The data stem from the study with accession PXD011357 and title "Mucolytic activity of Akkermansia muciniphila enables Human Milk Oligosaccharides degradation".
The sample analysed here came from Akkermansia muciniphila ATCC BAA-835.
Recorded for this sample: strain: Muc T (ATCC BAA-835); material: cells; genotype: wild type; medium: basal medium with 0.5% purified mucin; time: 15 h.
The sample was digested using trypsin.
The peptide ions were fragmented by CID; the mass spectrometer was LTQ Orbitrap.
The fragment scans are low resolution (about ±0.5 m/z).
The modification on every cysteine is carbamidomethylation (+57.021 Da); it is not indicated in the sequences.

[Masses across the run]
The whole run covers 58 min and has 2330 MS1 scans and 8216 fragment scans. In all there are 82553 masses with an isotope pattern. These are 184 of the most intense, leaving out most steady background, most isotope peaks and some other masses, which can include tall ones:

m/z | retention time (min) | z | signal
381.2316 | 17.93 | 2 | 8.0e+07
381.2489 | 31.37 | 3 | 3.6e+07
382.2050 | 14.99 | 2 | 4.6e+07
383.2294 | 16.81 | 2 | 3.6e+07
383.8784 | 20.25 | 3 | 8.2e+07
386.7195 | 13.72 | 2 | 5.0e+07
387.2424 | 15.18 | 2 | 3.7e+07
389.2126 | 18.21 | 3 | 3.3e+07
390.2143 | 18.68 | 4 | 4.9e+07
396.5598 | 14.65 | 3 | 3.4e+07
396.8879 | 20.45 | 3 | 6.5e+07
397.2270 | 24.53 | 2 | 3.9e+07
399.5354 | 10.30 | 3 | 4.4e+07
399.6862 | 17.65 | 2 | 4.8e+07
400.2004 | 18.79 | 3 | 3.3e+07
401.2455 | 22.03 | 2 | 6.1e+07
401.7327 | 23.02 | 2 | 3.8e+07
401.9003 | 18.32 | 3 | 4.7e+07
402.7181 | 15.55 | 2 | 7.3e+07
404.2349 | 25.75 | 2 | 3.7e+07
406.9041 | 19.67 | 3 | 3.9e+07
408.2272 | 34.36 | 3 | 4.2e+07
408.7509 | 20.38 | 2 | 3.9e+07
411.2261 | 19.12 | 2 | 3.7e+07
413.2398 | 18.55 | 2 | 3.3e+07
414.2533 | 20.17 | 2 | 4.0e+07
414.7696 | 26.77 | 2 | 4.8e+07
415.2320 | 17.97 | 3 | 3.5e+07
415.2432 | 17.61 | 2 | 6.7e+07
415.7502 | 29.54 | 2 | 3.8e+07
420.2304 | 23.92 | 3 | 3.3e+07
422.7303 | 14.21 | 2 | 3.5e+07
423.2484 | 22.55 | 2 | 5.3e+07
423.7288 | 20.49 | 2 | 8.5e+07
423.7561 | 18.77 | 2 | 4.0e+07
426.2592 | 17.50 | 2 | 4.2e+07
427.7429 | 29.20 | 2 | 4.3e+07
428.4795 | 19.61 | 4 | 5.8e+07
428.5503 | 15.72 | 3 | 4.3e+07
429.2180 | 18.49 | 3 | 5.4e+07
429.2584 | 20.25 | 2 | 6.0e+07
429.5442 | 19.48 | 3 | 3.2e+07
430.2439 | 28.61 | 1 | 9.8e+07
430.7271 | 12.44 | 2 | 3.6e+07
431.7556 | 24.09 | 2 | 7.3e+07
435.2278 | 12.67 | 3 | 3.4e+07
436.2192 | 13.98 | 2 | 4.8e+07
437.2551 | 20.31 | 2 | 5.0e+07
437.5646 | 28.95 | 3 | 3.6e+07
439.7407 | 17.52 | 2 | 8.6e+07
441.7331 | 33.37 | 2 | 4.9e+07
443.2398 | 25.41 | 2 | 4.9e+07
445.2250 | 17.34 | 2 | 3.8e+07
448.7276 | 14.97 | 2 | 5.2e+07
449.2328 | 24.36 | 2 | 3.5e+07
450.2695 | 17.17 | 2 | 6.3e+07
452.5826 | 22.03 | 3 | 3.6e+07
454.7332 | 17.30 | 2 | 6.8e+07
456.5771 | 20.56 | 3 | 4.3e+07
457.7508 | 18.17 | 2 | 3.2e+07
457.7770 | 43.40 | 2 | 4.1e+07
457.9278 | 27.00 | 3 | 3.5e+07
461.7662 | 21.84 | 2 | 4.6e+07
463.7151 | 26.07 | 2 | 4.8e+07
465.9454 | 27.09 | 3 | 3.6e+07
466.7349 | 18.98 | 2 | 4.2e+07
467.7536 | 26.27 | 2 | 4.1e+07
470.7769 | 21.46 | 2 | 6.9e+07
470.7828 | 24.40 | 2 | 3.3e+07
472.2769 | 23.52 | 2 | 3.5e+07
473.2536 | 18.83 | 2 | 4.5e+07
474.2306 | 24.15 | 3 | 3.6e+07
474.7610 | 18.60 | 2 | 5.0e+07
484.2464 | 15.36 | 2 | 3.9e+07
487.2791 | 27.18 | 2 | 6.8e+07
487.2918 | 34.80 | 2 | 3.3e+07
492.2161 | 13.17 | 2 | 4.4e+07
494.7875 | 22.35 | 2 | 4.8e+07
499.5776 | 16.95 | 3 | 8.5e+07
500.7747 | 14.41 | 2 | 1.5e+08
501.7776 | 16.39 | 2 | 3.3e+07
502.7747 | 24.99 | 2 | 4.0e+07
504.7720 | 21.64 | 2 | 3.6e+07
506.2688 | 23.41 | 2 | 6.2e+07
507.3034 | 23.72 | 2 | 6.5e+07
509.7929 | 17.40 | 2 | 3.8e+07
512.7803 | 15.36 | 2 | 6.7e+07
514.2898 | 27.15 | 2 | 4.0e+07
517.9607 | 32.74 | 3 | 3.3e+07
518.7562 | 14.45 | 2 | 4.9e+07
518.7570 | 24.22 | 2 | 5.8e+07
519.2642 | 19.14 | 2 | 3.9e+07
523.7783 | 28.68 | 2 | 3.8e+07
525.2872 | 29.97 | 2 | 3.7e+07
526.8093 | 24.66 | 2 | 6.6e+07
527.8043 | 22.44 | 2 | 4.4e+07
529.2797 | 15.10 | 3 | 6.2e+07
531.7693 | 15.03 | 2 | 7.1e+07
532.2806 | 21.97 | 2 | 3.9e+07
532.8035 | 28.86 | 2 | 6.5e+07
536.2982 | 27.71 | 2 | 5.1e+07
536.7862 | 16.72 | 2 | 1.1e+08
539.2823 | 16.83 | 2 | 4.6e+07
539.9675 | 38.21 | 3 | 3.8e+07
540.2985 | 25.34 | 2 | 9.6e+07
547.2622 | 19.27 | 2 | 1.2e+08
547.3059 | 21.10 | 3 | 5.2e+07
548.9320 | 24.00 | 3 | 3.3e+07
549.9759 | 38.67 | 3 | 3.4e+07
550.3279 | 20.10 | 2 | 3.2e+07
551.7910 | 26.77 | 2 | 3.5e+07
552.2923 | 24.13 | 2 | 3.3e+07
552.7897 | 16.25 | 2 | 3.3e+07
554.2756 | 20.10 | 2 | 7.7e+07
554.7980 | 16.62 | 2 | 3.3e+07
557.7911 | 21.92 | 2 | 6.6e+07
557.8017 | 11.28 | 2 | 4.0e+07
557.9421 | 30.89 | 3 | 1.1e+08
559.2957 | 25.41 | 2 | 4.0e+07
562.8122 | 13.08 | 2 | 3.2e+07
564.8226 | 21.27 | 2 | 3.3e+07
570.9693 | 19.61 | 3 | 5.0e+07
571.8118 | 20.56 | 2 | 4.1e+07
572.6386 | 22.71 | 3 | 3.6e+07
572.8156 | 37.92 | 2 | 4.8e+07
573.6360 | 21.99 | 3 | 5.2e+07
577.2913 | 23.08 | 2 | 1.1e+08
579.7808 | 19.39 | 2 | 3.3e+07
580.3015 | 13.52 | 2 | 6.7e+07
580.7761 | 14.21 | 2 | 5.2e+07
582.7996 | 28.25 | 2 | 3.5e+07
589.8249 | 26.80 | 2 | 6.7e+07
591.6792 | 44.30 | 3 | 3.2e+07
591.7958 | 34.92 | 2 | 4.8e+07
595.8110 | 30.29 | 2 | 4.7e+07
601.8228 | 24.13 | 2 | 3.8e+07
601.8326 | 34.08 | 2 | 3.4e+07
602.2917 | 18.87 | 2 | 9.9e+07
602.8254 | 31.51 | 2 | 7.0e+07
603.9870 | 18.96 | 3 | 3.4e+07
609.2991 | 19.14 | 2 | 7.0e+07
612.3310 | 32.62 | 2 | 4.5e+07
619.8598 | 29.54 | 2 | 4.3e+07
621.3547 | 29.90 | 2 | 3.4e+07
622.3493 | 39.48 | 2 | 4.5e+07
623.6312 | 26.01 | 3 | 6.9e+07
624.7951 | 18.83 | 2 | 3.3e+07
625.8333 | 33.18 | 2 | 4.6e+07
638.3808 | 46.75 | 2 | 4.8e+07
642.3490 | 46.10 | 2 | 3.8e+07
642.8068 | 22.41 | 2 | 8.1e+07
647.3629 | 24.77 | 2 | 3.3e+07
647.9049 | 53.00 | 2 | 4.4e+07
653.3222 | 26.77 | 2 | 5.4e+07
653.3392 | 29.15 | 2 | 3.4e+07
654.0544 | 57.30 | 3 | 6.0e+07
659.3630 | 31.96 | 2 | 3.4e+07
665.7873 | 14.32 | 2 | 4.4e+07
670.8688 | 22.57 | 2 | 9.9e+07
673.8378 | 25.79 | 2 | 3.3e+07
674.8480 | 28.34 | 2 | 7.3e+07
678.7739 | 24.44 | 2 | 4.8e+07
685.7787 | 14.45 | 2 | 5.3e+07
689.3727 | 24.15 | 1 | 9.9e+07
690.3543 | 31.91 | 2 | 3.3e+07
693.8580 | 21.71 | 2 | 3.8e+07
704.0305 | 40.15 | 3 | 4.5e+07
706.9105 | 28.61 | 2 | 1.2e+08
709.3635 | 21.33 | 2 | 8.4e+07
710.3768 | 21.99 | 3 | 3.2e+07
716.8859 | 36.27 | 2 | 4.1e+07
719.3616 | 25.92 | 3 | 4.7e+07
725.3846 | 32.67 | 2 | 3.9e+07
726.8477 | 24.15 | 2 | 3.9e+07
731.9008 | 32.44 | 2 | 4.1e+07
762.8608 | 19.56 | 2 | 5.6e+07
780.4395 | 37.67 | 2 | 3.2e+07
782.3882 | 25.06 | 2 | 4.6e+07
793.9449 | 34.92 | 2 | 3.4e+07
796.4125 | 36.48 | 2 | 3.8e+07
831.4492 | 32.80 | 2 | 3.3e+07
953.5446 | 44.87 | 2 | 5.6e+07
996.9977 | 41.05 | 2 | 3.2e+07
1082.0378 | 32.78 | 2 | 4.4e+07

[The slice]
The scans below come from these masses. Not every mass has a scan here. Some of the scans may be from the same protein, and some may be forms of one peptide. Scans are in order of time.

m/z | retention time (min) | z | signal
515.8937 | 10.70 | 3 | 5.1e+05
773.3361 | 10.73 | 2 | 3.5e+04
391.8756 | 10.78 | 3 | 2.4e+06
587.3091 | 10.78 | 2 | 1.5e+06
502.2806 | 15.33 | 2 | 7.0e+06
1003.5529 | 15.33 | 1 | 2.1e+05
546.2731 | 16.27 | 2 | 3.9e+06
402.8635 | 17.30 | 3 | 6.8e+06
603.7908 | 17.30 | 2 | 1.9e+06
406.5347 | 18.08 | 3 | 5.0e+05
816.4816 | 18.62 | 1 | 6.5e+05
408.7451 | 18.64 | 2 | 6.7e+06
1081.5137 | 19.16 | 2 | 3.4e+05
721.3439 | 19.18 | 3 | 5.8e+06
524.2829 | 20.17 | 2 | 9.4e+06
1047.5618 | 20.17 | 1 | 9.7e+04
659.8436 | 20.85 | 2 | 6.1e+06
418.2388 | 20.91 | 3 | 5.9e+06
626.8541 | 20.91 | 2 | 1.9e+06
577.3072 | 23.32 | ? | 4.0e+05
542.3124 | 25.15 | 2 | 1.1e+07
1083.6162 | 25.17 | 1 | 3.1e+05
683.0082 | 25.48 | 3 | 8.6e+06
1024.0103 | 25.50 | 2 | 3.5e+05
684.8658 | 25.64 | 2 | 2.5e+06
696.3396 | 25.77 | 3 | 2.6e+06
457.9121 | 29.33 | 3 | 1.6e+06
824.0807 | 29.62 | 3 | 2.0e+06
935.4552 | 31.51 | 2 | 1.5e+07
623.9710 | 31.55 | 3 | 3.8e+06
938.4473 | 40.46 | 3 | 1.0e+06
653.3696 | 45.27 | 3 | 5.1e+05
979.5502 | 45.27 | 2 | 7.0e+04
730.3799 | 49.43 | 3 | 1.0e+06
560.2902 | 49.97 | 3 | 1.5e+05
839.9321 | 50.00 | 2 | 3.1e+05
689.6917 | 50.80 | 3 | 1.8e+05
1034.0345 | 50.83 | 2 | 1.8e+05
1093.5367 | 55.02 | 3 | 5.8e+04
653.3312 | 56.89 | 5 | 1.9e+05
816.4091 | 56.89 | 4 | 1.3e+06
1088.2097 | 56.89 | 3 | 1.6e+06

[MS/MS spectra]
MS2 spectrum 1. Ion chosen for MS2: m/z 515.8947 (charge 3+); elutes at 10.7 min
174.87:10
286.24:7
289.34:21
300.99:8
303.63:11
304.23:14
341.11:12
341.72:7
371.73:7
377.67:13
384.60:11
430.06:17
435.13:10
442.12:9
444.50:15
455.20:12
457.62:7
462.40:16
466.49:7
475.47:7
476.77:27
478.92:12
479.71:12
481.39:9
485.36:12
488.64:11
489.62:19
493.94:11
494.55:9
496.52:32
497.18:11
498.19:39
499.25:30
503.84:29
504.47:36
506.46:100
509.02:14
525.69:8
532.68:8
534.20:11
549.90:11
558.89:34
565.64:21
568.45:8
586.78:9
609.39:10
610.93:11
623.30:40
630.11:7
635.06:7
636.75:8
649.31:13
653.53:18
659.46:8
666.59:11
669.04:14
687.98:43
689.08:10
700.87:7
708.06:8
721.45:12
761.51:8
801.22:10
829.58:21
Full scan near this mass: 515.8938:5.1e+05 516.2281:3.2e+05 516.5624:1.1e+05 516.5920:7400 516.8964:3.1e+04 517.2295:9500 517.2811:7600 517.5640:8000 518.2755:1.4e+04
Peak annotations: y5 at 497.18 | y7²⁺ at 341.11 | y8²⁺ at 384.60 | y10²⁺ at 485.36 | y11²⁺ at 558.89 | y12²⁺ at 623.30 | y13²⁺ at 687.98 | b3 at 300.99 | b4 at 430.06
Proposed peptide: GNEEFNSSSPHGAGR
Posterior probability: 0.99

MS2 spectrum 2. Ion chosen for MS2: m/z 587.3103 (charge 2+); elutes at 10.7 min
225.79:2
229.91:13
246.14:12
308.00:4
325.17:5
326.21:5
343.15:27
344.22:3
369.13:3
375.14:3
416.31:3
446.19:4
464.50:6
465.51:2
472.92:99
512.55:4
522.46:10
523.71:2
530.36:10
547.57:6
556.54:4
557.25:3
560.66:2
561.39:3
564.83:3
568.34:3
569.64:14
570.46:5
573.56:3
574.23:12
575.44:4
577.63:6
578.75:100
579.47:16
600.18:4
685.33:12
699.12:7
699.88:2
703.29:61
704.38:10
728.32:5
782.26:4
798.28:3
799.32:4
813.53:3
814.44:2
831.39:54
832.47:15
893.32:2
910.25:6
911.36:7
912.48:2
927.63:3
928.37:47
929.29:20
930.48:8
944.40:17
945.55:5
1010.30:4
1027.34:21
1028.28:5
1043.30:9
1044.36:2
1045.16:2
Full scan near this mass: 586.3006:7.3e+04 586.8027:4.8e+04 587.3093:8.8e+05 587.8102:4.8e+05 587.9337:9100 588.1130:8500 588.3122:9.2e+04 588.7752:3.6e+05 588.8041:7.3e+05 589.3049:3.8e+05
Peak annotations: y2 at 246.14 | y3 at 375.14 | y4 at 446.19 | y5 at 574.23 | y6 at 703.29 | y7 at 831.39 | y8 at 944.40 | y8²⁺ at 472.92 | y9²⁺ at 530.36 | b2 at 229.91 | b3 at 343.15 | b5 at 600.18 | b6 at 728.32 | b7 at 799.32 | b8 at 928.37 | b9 at 1027.34 | y5-NH3 at 557.25 | y6-H2O at 685.33 | b3-H2O at 325.17 | b3-NH3 at 326.21 | b7-NH3 at 782.26 | b8-NH3 at 911.36 | y6+i at 704.38 | y7+i at 832.47 | b8-NH3+i at 912.48 | b8+i at 929.29 | y8+i at 945.55 | b9+i at 1028.28
Proposed peptide: NDLKEQAEVK
Posterior probability: 0.99

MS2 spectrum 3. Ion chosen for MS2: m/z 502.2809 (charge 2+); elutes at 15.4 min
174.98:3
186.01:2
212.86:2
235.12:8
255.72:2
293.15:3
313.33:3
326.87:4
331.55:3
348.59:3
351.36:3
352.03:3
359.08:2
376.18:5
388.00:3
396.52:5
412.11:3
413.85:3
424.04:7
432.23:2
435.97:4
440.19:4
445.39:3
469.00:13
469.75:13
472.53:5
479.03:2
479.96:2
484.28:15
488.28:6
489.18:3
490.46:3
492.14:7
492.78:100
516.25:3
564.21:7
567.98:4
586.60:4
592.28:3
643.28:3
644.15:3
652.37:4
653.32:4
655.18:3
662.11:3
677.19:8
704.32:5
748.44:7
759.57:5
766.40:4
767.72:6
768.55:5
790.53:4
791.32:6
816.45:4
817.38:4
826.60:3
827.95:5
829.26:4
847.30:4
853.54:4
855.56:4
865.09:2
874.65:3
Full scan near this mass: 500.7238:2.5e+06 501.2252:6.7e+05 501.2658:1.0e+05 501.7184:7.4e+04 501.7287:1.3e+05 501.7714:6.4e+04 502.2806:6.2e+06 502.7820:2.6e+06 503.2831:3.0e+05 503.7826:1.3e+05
Peak annotations: y1 at 174.98 | y5 at 564.21 | y6 at 677.19 | y7 at 748.44 | b5 at 440.19 | b7 at 655.18 | p-H2O²⁺ at 492.78
Proposed peptide: GVVALQSSSR
Posterior probability: 0.99

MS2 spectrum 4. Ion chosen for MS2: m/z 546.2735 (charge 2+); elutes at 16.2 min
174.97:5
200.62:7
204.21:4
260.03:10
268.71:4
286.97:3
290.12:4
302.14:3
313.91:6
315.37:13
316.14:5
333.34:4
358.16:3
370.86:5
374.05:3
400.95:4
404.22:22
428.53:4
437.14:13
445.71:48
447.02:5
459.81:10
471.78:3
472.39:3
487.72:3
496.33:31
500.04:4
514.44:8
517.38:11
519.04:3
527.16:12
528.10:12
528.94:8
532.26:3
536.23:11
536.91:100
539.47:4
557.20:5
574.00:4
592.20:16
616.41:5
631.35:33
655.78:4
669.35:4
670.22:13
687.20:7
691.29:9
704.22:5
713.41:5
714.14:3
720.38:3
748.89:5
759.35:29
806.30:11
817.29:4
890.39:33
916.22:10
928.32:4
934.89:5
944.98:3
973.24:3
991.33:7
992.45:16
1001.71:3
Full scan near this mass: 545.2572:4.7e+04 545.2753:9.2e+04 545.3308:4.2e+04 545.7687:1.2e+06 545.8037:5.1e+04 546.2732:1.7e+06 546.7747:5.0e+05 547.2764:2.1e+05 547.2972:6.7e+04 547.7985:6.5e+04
Peak annotations: y2 at 260.03 | y3 at 374.05 | y5 at 592.20 | y6 at 691.29 | y7 at 806.30 | y9 at 992.45 | b9-NH3 at 928.32 | p-H2O²⁺ at 536.91
Proposed peptide: VGEDVM(ox)ANLK
Posterior probability: 0.95

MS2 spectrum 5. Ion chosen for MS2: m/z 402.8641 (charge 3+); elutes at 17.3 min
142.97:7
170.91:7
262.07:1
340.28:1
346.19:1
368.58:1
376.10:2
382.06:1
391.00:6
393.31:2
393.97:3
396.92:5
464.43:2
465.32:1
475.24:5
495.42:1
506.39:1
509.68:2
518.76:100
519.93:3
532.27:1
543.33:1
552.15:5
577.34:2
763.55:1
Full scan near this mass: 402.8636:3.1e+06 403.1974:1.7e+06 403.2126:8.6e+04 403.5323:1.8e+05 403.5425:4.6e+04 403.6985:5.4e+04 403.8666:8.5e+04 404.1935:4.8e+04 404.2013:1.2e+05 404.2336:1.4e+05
Peak annotations: y3 at 391.00 | y7²⁺ at 475.24 | y8²⁺ at 518.76 | b2 at 170.91 | y8-H2O²⁺ at 509.68 | a2 at 142.97 | p-H2O³⁺ at 396.92
Proposed peptide: GISWKEDESR
Posterior probability: 0.99

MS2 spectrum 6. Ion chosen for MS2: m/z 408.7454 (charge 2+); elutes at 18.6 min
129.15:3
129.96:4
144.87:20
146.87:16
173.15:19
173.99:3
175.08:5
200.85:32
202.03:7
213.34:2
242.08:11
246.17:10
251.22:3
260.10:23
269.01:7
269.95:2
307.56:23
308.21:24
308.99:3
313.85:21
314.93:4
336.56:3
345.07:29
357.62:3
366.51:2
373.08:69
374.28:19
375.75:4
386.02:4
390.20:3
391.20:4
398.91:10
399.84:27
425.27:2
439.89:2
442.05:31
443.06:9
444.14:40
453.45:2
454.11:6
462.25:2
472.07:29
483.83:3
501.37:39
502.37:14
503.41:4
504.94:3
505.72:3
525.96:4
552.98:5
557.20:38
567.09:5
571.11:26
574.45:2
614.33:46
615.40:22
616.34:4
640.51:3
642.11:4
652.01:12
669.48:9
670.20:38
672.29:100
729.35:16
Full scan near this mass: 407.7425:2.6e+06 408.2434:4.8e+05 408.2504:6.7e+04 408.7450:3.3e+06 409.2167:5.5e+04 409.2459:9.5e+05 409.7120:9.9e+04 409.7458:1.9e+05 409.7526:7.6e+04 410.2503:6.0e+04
Peak annotations: y1 at 146.87 | y3 at 345.07 | y4 at 444.14 | y5 at 557.20 | y6 at 672.29 | y6²⁺ at 336.56 | y7 at 729.35 | b2 at 144.87 | b4 at 373.08 | b5 at 472.07 | b6 at 571.11 | b7 at 670.20 | y1-NH3 at 129.96 | b5-H2O at 454.11 | p-H2O²⁺ at 399.84
Proposed peptide: SGDLVVVK
Posterior probability: 0.99

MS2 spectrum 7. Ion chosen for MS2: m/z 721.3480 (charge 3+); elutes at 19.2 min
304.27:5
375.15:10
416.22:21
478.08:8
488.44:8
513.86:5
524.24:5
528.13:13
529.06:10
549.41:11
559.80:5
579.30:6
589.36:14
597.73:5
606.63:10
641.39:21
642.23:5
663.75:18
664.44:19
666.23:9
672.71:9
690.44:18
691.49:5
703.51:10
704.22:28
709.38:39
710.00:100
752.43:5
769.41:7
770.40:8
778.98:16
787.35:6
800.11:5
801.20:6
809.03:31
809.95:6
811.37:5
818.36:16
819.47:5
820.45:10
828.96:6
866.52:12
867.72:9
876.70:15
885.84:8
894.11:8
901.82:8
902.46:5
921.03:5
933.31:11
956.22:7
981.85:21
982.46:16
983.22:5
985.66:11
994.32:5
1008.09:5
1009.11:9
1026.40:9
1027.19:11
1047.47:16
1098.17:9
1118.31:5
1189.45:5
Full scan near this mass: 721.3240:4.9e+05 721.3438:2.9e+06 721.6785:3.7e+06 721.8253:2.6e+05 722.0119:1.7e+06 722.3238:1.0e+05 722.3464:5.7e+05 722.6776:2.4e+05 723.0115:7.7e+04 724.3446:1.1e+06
Peak annotations: y2 at 304.27 | y3 at 375.15 | y4 at 488.44 | y5 at 589.36 | y6 at 690.44 | y7 at 818.36 | y8 at 933.31 | y9 at 1047.47 | y9²⁺ at 524.24 | y10 at 1118.31 | y10²⁺ at 559.80 | y11 at 1189.45 | y14²⁺ at 752.43 | y15²⁺ at 809.03 | y16²⁺ at 866.52 | y17²⁺ at 901.82 | y18²⁺ at 981.85 | b19²⁺ at 994.32 | b5-H2O at 528.13 | b7-H2O at 769.41 | b7-NH3 at 770.40 | b10-H2O at 1026.40 | b11-H2O²⁺ at 549.41 | b13-H2O²⁺ at 663.75 | b19-H2O²⁺ at 985.66 | y6+i at 691.49 | y7+i at 819.47
Proposed peptide: QACADLKADAANDQTTLAER
Posterior probability: 0.99

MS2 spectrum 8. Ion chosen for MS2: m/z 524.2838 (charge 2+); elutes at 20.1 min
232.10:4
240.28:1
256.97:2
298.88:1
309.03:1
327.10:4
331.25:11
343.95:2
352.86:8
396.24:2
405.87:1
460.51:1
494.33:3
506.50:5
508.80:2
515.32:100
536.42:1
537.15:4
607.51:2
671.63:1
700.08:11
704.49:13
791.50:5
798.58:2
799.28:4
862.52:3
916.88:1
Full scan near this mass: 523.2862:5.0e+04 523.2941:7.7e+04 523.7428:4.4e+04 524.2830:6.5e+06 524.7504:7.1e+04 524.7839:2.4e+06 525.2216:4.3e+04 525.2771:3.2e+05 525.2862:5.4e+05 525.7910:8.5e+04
Peak annotations: y2 at 232.10 | y3 at 331.25 | y4 at 494.33 | y6 at 704.49 | y6²⁺ at 352.86 | y7 at 791.50 | y8 at 862.52 | b4-NH3 at 327.10 | b6-NH3 at 537.15 | b8-H2O at 798.58 | p-H2O²⁺ at 515.32
Proposed peptide: QGASPLYVGR
Posterior probability: 0.99

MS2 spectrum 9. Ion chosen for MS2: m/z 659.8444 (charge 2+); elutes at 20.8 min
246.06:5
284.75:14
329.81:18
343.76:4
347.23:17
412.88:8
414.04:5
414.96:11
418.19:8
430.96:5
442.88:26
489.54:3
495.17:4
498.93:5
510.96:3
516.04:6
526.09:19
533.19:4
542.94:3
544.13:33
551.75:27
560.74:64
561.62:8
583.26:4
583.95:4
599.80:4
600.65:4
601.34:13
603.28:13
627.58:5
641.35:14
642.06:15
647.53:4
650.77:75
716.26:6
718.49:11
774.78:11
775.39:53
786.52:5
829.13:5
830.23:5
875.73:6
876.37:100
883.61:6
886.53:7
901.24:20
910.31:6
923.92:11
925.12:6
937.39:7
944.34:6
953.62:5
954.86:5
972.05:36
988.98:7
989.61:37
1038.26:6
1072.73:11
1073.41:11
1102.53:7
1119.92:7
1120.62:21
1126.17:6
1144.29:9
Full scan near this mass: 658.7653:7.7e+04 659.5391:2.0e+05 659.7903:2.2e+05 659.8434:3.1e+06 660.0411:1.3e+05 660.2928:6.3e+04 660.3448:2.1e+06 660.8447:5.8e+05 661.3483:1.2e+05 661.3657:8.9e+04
Peak annotations: y2 at 246.06 | y3 at 347.23 | y4 at 418.19 | y6 at 603.28 | y7 at 718.49 | y8 at 775.39 | y9 at 876.37 | y10 at 989.61 | y10²⁺ at 495.17 | y11 at 1120.62 | y11²⁺ at 560.74 | b5 at 544.13 | b6 at 601.34 | b7 at 716.26 | b9 at 901.24 | b11 at 1073.41 | b12 at 1144.29 | y11-H2O at 1102.53 | y11-H2O²⁺ at 551.75 | b5-H2O at 526.09 | b6-H2O at 583.26 | p-H2O²⁺ at 650.77
Proposed peptide: VVMLTGDNAATAR
Posterior probability: 0.99

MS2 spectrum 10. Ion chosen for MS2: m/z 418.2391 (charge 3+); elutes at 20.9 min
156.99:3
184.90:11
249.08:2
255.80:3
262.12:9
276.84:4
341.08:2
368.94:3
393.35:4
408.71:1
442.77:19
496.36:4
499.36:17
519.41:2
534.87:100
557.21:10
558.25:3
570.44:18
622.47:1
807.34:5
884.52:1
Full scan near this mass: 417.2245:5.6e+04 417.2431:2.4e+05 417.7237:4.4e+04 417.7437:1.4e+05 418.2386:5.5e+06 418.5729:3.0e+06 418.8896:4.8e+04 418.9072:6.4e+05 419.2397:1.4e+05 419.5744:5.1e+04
Peak annotations: y2 at 262.12 | y7²⁺ at 393.35 | y8²⁺ at 442.77 | y9²⁺ at 499.36 | y10²⁺ at 534.87 | y11²⁺ at 570.44 | b2 at 184.90 | b3 at 255.80 | b4 at 368.94 | b10²⁺ at 496.36 | a4 at 341.08
Proposed peptide: LAAIVTHVADSR
Posterior probability: 0.99

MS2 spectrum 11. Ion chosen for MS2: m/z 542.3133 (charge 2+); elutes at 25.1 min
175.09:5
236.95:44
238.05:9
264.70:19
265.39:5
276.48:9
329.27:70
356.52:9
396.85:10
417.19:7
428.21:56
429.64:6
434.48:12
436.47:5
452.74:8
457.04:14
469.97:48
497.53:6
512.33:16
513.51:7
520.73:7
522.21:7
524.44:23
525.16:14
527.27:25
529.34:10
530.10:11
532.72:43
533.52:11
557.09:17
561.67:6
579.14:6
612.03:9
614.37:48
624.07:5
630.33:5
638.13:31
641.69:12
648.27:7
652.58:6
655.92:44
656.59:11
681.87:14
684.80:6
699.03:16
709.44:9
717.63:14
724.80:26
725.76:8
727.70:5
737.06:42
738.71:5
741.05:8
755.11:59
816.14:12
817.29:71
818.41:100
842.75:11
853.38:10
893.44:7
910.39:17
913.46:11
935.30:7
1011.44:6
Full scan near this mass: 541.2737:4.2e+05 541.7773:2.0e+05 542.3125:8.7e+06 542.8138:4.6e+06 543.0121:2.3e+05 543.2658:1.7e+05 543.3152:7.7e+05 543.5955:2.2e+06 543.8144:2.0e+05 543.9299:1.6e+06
Peak annotations: y1 at 175.09 | y3 at 329.27 | y4 at 428.21 | y5 at 527.27 | y6 at 614.37 | y9 at 913.46 | y9²⁺ at 457.04 | b5 at 469.97 | b6 at 557.09 | b8 at 755.11
Proposed peptide: AVADLSVVPGR
Posterior probability: 0.99

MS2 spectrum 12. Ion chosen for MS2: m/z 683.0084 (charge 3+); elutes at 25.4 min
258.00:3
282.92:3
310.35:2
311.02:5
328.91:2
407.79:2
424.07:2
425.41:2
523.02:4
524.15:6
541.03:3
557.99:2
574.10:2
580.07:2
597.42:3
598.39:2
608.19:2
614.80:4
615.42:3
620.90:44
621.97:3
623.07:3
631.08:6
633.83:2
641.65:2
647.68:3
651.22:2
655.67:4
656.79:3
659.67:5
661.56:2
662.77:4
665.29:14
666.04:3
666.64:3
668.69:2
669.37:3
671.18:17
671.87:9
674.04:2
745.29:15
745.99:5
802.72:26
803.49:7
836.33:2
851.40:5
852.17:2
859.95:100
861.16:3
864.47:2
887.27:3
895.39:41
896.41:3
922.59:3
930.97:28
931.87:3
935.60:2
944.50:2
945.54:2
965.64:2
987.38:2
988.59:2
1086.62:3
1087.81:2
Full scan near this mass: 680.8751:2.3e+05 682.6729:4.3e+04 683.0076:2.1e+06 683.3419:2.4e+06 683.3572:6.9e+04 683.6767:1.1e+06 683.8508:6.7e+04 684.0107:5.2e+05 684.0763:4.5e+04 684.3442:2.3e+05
Peak annotations: y11²⁺ at 631.08 | y13²⁺ at 745.29 | y14²⁺ at 802.72 | y15²⁺ at 859.95 | y16²⁺ at 895.39 | y17²⁺ at 930.97 | y17³⁺ at 620.90 | b13-NH3²⁺ at 671.18
Proposed peptide: ADAANDQTTLAERAPFVEK
Posterior probability: 0.99

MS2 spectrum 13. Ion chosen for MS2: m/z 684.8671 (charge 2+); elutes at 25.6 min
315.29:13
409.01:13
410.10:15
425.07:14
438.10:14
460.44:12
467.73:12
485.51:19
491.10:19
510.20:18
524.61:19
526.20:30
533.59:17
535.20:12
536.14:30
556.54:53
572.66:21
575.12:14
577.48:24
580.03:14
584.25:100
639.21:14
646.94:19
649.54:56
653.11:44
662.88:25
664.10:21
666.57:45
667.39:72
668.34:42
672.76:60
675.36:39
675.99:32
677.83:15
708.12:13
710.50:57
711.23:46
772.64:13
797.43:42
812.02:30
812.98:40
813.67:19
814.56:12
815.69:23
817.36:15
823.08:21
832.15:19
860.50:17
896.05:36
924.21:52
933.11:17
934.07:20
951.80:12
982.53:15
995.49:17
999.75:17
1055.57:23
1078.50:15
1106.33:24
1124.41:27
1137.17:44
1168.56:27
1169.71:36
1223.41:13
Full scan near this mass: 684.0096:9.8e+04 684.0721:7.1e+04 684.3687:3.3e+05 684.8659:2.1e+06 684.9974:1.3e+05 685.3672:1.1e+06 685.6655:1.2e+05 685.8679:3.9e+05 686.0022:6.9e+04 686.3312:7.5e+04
Peak annotations: y11²⁺ at 536.14 | y12²⁺ at 584.25 | b6 at 526.20 | b9 at 797.43 | b5-H2O at 409.01 | b5-NH3 at 410.10 | b7-NH3 at 580.03 | b8-H2O at 708.12 | p-H2O²⁺ at 675.99
Proposed peptide: SNPAGVAEAVQLGR
Posterior probability: 0.99

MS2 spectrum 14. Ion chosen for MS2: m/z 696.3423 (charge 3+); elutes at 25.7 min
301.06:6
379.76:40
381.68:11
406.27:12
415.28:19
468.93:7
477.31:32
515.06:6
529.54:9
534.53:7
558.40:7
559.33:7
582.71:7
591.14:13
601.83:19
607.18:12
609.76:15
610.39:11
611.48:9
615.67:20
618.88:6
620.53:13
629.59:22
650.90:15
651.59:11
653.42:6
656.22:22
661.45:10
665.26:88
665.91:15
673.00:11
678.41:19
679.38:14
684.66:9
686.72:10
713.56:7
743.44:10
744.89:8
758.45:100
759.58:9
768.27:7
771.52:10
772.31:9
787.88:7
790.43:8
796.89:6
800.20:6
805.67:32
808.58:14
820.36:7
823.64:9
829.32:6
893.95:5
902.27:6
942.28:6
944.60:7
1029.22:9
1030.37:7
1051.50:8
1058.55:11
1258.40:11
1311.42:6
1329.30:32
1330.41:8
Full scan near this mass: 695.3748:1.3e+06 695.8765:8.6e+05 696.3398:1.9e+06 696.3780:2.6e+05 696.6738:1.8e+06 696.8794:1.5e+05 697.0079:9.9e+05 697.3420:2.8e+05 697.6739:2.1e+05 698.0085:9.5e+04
Peak annotations: y3 at 406.27 | y4 at 477.31 | y6 at 661.45 | y8²⁺ at 415.28 | y9 at 944.60 | y10 at 1058.55 | y15²⁺ at 743.44 | y18²⁺ at 893.95 | b3 at 301.06 | b17²⁺ at 805.67 | b17-H2O²⁺ at 796.89 | b8²⁺ or y7²⁺ at 379.76 | y13²⁺ or b14²⁺ at 665.26 | y7 or b8 at 758.45
Proposed peptide: GDKVAMVGDGVNDAPALACAR
Posterior probability: 0.99

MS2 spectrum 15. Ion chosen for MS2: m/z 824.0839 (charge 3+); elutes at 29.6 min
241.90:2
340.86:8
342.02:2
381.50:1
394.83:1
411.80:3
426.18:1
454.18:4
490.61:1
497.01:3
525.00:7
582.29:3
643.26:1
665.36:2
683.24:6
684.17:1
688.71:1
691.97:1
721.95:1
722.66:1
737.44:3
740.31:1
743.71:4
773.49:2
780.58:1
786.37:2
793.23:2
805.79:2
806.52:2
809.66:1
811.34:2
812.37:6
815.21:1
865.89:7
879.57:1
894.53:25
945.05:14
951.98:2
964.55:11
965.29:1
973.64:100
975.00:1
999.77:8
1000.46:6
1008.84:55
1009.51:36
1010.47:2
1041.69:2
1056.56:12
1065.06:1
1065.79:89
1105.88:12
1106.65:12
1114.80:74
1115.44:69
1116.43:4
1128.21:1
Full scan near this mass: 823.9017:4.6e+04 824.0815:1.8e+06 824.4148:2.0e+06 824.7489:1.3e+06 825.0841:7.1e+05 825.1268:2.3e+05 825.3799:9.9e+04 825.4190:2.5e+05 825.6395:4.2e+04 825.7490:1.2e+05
Peak annotations: y16²⁺ at 865.89 | y17²⁺ at 894.53 | y18²⁺ at 945.05 | y19²⁺ at 973.64 | y20²⁺ at 1008.84 | y21²⁺ at 1065.79 | y22²⁺ at 1114.80 | y22³⁺ at 743.71 | y23³⁺ at 786.37 | b3 at 340.86 | b4 at 454.18 | b5 at 525.00 | b6 at 582.29 | b7 at 683.24 | y20-H2O²⁺ at 999.77 | y21-H2O²⁺ at 1056.56 | y22-H2O²⁺ at 1105.88 | y19-H2O²⁺ or y19-NH3²⁺ at 964.55 | b7+i at 684.17
Proposed peptide: IQVIAGTGANATAEAIHM(ox)TQEAEK
Posterior probability: 0.65
Also possible: IQVIAGTGANSTAEAIHMTQEAEK, probability 0.20
Different peptides fit this precursor.

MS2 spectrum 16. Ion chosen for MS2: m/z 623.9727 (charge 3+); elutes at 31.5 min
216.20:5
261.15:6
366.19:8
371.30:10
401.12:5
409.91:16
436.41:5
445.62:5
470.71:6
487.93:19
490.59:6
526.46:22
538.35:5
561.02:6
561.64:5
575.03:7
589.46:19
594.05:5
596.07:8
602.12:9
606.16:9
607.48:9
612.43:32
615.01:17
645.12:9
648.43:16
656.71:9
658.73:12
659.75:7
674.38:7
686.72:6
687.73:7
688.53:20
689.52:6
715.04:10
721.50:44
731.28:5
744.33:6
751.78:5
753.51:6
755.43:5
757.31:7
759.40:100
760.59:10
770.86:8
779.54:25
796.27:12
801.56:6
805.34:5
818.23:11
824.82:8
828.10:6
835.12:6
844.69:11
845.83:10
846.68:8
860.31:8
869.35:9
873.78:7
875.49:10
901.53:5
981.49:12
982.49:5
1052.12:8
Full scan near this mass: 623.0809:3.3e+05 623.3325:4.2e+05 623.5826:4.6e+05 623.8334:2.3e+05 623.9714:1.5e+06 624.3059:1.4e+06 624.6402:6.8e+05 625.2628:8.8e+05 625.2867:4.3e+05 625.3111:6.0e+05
Peak annotations: y3 at 261.15 | y7 at 674.38 | y8 at 731.28 | y9 at 818.23 | y9²⁺ at 409.91 | y12²⁺ at 538.35 | b9 at 981.49 | b13²⁺ at 648.43 | b16²⁺ at 805.34 | y16-H2O²⁺ at 715.04 | y17-H2O²⁺ at 779.54 | b6-NH3 at 721.50 | b9+i at 982.49
Proposed peptide: FFELNSGDAASGVNTVGGK
Posterior probability: 0.90

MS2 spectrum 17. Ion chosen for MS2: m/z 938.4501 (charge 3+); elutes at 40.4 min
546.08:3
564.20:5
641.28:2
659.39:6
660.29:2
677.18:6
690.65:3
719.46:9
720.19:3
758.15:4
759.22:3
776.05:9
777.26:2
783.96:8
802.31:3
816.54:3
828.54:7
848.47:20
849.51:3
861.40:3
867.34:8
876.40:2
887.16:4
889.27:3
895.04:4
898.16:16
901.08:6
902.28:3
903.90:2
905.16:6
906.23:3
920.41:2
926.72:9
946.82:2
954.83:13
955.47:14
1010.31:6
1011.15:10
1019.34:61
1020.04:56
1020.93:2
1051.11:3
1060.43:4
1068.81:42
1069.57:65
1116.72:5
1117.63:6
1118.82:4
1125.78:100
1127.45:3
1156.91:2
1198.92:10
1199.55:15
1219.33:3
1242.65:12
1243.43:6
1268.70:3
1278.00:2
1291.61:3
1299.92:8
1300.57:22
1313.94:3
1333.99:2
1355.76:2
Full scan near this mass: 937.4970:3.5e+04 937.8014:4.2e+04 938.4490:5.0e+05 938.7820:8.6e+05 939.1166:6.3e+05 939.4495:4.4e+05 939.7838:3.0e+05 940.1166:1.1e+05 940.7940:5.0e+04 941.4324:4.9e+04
Peak annotations: y12²⁺ at 690.65 | y13²⁺ at 719.46 | y14²⁺ at 783.96 | y15²⁺ at 848.47 | y16²⁺ at 898.16 | y17²⁺ at 954.83 | y19²⁺ at 1068.81 | y20²⁺ at 1125.78 | y21²⁺ at 1199.55 | y22²⁺ at 1242.65 | y23²⁺ at 1300.57 | b5 at 564.20 | b6 at 677.18 | b7 at 776.05 | b23²⁺ at 1268.70 | b24²⁺ at 1333.99 | b5-H2O at 546.08 | b9 or y18²⁺ at 1019.34
Proposed peptide: LTDSFLVENVEEGCAHAIHNAEVMK
Posterior probability: 0.50
Also possible: LTDSFLVENVEEGCAHALHNAEVMK, probability 0.50
The sequence fits with Ile and with Leu.

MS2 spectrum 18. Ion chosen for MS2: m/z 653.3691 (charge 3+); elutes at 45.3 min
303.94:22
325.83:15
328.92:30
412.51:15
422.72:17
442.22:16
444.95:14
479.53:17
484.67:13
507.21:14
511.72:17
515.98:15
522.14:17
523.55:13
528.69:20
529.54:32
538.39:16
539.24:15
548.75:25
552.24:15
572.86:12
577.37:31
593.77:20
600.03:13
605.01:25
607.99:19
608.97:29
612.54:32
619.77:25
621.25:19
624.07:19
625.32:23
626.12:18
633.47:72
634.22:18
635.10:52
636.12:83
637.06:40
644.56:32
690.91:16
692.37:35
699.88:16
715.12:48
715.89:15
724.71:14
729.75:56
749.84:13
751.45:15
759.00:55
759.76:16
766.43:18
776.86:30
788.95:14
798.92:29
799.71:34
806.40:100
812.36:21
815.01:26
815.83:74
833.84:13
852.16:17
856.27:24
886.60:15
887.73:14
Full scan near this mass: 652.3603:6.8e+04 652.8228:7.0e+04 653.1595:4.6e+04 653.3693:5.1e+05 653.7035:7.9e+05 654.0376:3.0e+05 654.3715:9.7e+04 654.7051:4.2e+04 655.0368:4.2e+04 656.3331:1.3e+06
Peak annotations: y5 at 529.54 | y6 at 692.37 | y15²⁺ at 852.16 | b8 at 812.36 | b10²⁺ at 511.72 | b11²⁺ at 577.37 | b15²⁺ at 815.83 | y4 or b5 at 442.22 | y13²⁺ or b14²⁺ at 759.00
Proposed peptide: AIADATRLPIMLYSIPGR
Posterior probability: 0.99

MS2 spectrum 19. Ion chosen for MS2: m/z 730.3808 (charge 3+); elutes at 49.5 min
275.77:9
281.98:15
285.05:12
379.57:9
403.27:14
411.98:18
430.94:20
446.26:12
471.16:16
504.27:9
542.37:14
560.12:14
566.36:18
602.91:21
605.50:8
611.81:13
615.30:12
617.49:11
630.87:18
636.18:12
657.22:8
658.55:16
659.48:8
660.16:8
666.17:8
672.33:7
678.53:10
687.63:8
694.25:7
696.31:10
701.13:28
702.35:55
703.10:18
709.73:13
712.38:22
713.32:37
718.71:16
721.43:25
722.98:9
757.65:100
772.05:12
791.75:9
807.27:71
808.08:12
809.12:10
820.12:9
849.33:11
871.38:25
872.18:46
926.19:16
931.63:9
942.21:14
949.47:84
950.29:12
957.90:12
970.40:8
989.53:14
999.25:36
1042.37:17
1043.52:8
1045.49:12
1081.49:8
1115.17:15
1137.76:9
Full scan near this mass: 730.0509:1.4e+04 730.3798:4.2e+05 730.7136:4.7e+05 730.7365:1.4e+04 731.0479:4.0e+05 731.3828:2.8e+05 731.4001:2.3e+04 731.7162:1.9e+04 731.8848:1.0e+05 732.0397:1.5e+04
Peak annotations: no ion series assigned
Proposed peptide: no reliable match

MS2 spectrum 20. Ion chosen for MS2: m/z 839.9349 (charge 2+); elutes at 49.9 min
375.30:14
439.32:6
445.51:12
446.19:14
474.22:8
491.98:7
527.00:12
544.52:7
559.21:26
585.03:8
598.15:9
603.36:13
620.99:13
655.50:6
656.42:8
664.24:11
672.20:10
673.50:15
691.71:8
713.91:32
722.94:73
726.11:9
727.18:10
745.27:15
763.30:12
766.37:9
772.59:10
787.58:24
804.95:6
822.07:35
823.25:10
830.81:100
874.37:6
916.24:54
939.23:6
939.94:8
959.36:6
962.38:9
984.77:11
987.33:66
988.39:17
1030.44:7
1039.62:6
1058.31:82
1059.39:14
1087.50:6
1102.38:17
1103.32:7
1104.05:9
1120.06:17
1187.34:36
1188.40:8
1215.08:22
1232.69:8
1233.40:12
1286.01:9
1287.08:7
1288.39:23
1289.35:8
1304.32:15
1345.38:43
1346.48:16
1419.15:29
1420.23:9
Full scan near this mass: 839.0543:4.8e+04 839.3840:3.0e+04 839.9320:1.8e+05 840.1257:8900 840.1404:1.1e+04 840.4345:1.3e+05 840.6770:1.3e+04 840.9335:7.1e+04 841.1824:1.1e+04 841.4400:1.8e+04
Peak annotations: y4 at 446.19 | y5 at 559.21 | y6 at 672.20 | y8 at 916.24 | y9 at 987.33 | y10 at 1058.31 | y11 at 1187.34 | y12 at 1288.39 | y13 at 1345.38 | y14²⁺ at 722.94 | y15²⁺ at 766.37 | b5 at 491.98 | b6 at 620.99 | b8 at 763.30 | b12 at 1233.40 | b13 at 1304.32 | y14-H2O²⁺ at 713.91 | b9-H2O at 874.37 | b11-H2O at 1102.38 | y13-H2O²⁺ or a7 at 664.24 | p-H2O²⁺ at 830.81 | y9+i at 988.39 | y10+i at 1059.39 | b11-H2O+i at 1103.32 | y11+i at 1188.40 | y12+i at 1289.35 | y13+i at 1346.48
Proposed peptide: FSVGTEAAEDIIADLK
Posterior probability: 0.99

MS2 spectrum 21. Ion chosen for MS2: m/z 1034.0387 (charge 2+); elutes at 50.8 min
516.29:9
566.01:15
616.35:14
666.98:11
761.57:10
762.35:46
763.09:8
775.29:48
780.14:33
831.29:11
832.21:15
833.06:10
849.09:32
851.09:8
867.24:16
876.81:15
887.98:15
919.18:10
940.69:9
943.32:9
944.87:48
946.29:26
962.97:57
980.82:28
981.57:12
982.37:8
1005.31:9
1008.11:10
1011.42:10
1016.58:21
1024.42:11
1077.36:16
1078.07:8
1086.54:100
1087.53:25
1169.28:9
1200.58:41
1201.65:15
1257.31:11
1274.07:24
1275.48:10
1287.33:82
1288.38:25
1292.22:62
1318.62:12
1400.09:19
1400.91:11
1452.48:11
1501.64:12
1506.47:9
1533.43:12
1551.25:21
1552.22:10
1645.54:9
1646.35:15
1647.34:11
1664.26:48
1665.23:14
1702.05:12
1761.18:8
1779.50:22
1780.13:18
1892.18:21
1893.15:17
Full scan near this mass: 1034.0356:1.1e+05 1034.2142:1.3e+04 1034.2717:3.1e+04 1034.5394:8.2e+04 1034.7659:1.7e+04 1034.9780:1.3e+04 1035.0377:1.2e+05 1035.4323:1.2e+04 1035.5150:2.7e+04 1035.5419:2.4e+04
Peak annotations: y4 at 516.29 | y6 at 775.29 | y9 at 1086.54 | y10 at 1200.58 | y11 at 1287.33 | y13 at 1501.64 | b5 at 566.01 | b6 at 666.98 | b7 at 780.14 | b8 at 867.24 | b12 at 1292.22 | b13 at 1452.48 | b7-H2O at 762.35 | b8-H2O at 849.09 | b12-NH3 at 1275.48 | y9+i at 1087.53 | y10+i at 1201.65 | y11+i at 1288.38
Proposed peptide: AFFAETISNPTLCVLDIR
Posterior probability: 0.99

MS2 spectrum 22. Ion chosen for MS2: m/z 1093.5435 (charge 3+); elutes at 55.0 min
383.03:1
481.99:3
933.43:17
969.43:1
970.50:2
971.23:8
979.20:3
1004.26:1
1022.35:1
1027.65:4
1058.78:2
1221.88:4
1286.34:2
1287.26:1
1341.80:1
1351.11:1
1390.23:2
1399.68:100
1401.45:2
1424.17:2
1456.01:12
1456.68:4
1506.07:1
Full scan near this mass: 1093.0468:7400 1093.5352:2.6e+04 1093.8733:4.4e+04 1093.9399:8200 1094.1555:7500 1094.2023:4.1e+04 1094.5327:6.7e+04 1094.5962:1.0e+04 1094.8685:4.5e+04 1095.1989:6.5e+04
Peak annotations: y24²⁺ at 1221.88 | y25²⁺ at 1286.34 | y28²⁺ at 1456.01 | y28³⁺ at 971.23 | y30³⁺ at 1027.65 | b19²⁺ at 979.20 | y18²⁺ or y27³⁺ at 933.43
Proposed peptide: VVAVLPEEGM(ox)DADALVEMAAALEQGSEHPVGK
Posterior probability: 0.55
Also possible: VVAVLPEEGMDADALVEM(ox)AAALEQGSEHPVGK, probability 0.05
The doubt is over which residue is modified.

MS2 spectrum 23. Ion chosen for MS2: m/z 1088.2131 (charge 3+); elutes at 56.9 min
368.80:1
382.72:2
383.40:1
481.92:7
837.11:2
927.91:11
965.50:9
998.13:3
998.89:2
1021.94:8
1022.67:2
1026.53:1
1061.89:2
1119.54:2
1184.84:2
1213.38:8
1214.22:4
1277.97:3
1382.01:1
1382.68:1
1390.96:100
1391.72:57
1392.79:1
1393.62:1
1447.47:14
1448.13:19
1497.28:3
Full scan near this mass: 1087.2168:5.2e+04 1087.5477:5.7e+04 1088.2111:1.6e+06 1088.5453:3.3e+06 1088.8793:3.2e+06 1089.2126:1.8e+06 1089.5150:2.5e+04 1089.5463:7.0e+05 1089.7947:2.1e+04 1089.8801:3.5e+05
Peak annotations: y23²⁺ at 1184.84 | y24²⁺ at 1213.38 | y25²⁺ at 1277.97 | y27²⁺ at 1390.96 | y27³⁺ at 927.91 | y28²⁺ at 1448.13 | y28³⁺ at 965.50 | y29²⁺ at 1497.28 | y30³⁺ at 1021.94 | b5 at 481.92 | b8 at 837.11
Proposed peptide: VVAVLPEEGMDADALVEMAAALEQGSEHPVGK
Posterior probability: 0.90

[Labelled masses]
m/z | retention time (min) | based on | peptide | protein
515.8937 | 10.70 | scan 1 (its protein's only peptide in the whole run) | GNEEFNSSSPHGAGR | 3'-phosphate/5'-hydroxy nucleic acid ligase (B2UQK6) (rests on one peptide)
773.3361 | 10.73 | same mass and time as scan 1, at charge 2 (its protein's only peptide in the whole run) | GNEEFNSSSPHGAGR | 3'-phosphate/5'-hydroxy nucleic acid ligase (B2UQK6) (rests on one peptide)
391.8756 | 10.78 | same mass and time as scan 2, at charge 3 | NDLKEQAEVK | SSS sodium solute transporter superfamily (B2UQR7)
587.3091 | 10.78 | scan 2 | NDLKEQAEVK | SSS sodium solute transporter superfamily (B2UQR7)
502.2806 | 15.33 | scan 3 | GVVALQSSSR | SSS sodium solute transporter superfamily (B2UQR7)
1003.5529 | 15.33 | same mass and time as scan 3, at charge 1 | GVVALQSSSR | SSS sodium solute transporter superfamily (B2UQR7)
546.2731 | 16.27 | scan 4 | VGEDVM(ox)ANLK | SSS sodium solute transporter superfamily (B2UQR7)
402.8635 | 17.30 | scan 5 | GISWKEDESR | Heavy metal translocating P-type ATPase (B2UQH4)
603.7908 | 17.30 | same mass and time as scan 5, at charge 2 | GISWKEDESR | Heavy metal translocating P-type ATPase (B2UQH4)
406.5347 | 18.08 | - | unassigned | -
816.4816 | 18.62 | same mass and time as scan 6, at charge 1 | SGDLVVVK | Heavy metal translocating P-type ATPase (B2UQH4)
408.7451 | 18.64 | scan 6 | SGDLVVVK | Heavy metal translocating P-type ATPase (B2UQH4)
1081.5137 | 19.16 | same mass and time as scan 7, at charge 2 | QACADLKADAANDQTTLAER | SSS sodium solute transporter superfamily (B2UQR7)
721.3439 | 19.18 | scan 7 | QACADLKADAANDQTTLAER | SSS sodium solute transporter superfamily (B2UQR7)
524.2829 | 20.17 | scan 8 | QGASPLYVGR | Heavy metal translocating P-type ATPase (B2UQH4)
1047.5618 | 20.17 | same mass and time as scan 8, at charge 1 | QGASPLYVGR | Heavy metal translocating P-type ATPase (B2UQH4)
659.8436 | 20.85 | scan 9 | VVMLTGDNAATAR | Heavy metal translocating P-type ATPase (B2UQH4)
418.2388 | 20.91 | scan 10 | LAAIVTHVADSR | O-acetylhomoserine/O-acetylserine sulfhydrylase (B2UQ89)
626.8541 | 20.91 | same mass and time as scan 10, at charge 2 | LAAIVTHVADSR | O-acetylhomoserine/O-acetylserine sulfhydrylase (B2UQ89)
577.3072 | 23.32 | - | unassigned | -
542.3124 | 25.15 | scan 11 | AVADLSVVPGR | Heavy metal translocating P-type ATPase (B2UQH4)
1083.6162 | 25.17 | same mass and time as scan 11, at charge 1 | AVADLSVVPGR | Heavy metal translocating P-type ATPase (B2UQH4)
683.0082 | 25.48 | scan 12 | ADAANDQTTLAERAPFVEK | SSS sodium solute transporter superfamily (B2UQR7)
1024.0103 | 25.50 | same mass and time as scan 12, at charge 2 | ADAANDQTTLAERAPFVEK | SSS sodium solute transporter superfamily (B2UQR7)
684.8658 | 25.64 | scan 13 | SNPAGVAEAVQLGR | Heavy metal translocating P-type ATPase (B2UQH4)
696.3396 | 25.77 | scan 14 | GDKVAMVGDGVNDAPALACAR | Heavy metal translocating P-type ATPase (B2UQH4)
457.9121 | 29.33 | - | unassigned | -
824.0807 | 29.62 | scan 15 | IQVIAGTGANATAEAIHM(ox)TQEAEK (uncertain) | -
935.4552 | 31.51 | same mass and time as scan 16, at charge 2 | FFELNSGDAASGVNTVGGK | SSS sodium solute transporter superfamily (B2UQR7)
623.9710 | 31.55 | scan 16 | FFELNSGDAASGVNTVGGK | SSS sodium solute transporter superfamily (B2UQR7)
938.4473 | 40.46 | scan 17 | LTDSFLVENVEEGCAHAIHNAEVMK (I or L uncertain) | SSS sodium solute transporter superfamily (B2UQR7)
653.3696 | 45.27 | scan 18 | AIADATRLPIMLYSIPGR | dapA
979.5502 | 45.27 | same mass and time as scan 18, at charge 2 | AIADATRLPIMLYSIPGR | dapA
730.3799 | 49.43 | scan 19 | unassigned | -
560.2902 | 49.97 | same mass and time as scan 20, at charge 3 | FSVGTEAAEDIIADLK | O-acetylhomoserine/O-acetylserine sulfhydrylase (B2UQ89)
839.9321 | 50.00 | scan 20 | FSVGTEAAEDIIADLK | O-acetylhomoserine/O-acetylserine sulfhydrylase (B2UQ89)
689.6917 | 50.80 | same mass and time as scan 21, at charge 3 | AFFAETISNPTLCVLDIR | O-acetylhomoserine/O-acetylserine sulfhydrylase (B2UQ89)
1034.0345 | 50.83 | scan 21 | AFFAETISNPTLCVLDIR | O-acetylhomoserine/O-acetylserine sulfhydrylase (B2UQ89)
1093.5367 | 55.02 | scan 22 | VVAVLPEEGM(ox)DADALVEMAAALEQGSEHPVGK (uncertain) | Heavy metal translocating P-type ATPase (B2UQH4), if the peptide is right
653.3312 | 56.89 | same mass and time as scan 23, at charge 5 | VVAVLPEEGMDADALVEMAAALEQGSEHPVGK | Heavy metal translocating P-type ATPase (B2UQH4)
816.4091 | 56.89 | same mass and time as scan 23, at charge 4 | VVAVLPEEGMDADALVEMAAALEQGSEHPVGK | Heavy metal translocating P-type ATPase (B2UQH4)
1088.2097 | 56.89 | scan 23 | VVAVLPEEGMDADALVEMAAALEQGSEHPVGK | Heavy metal translocating P-type ATPase (B2UQH4)

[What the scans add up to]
- Scans 2, 3, 4, 7, 12, 16 and 17: 7 peptides of SSS sodium solute transporter superfamily (Amuc_0970, B2UQR7). These scans cover residues 334-352, 431-440, 463-523 and 736-745 of its 765 residues.
- Scans 5, 6, 8, 9, 11, 13, 14 and 23: 8 peptides of Heavy metal translocating P-type ATPase (Amuc_0876, B2UQH4). These scans cover residues 254-261, 444-475, 490-500, 523-532, 539-548, 580-592, 623-643 and 666-679 of its 750 residues. Scan 22 may belong here too.
- Scans 10, 20 and 21: 3 peptides of O-acetylhomoserine/O-acetylserine sulfhydrylase (Amuc_0790, B2UQ89). These scans cover residues 154-171, 369-380 and 411-426 of its 433 residues.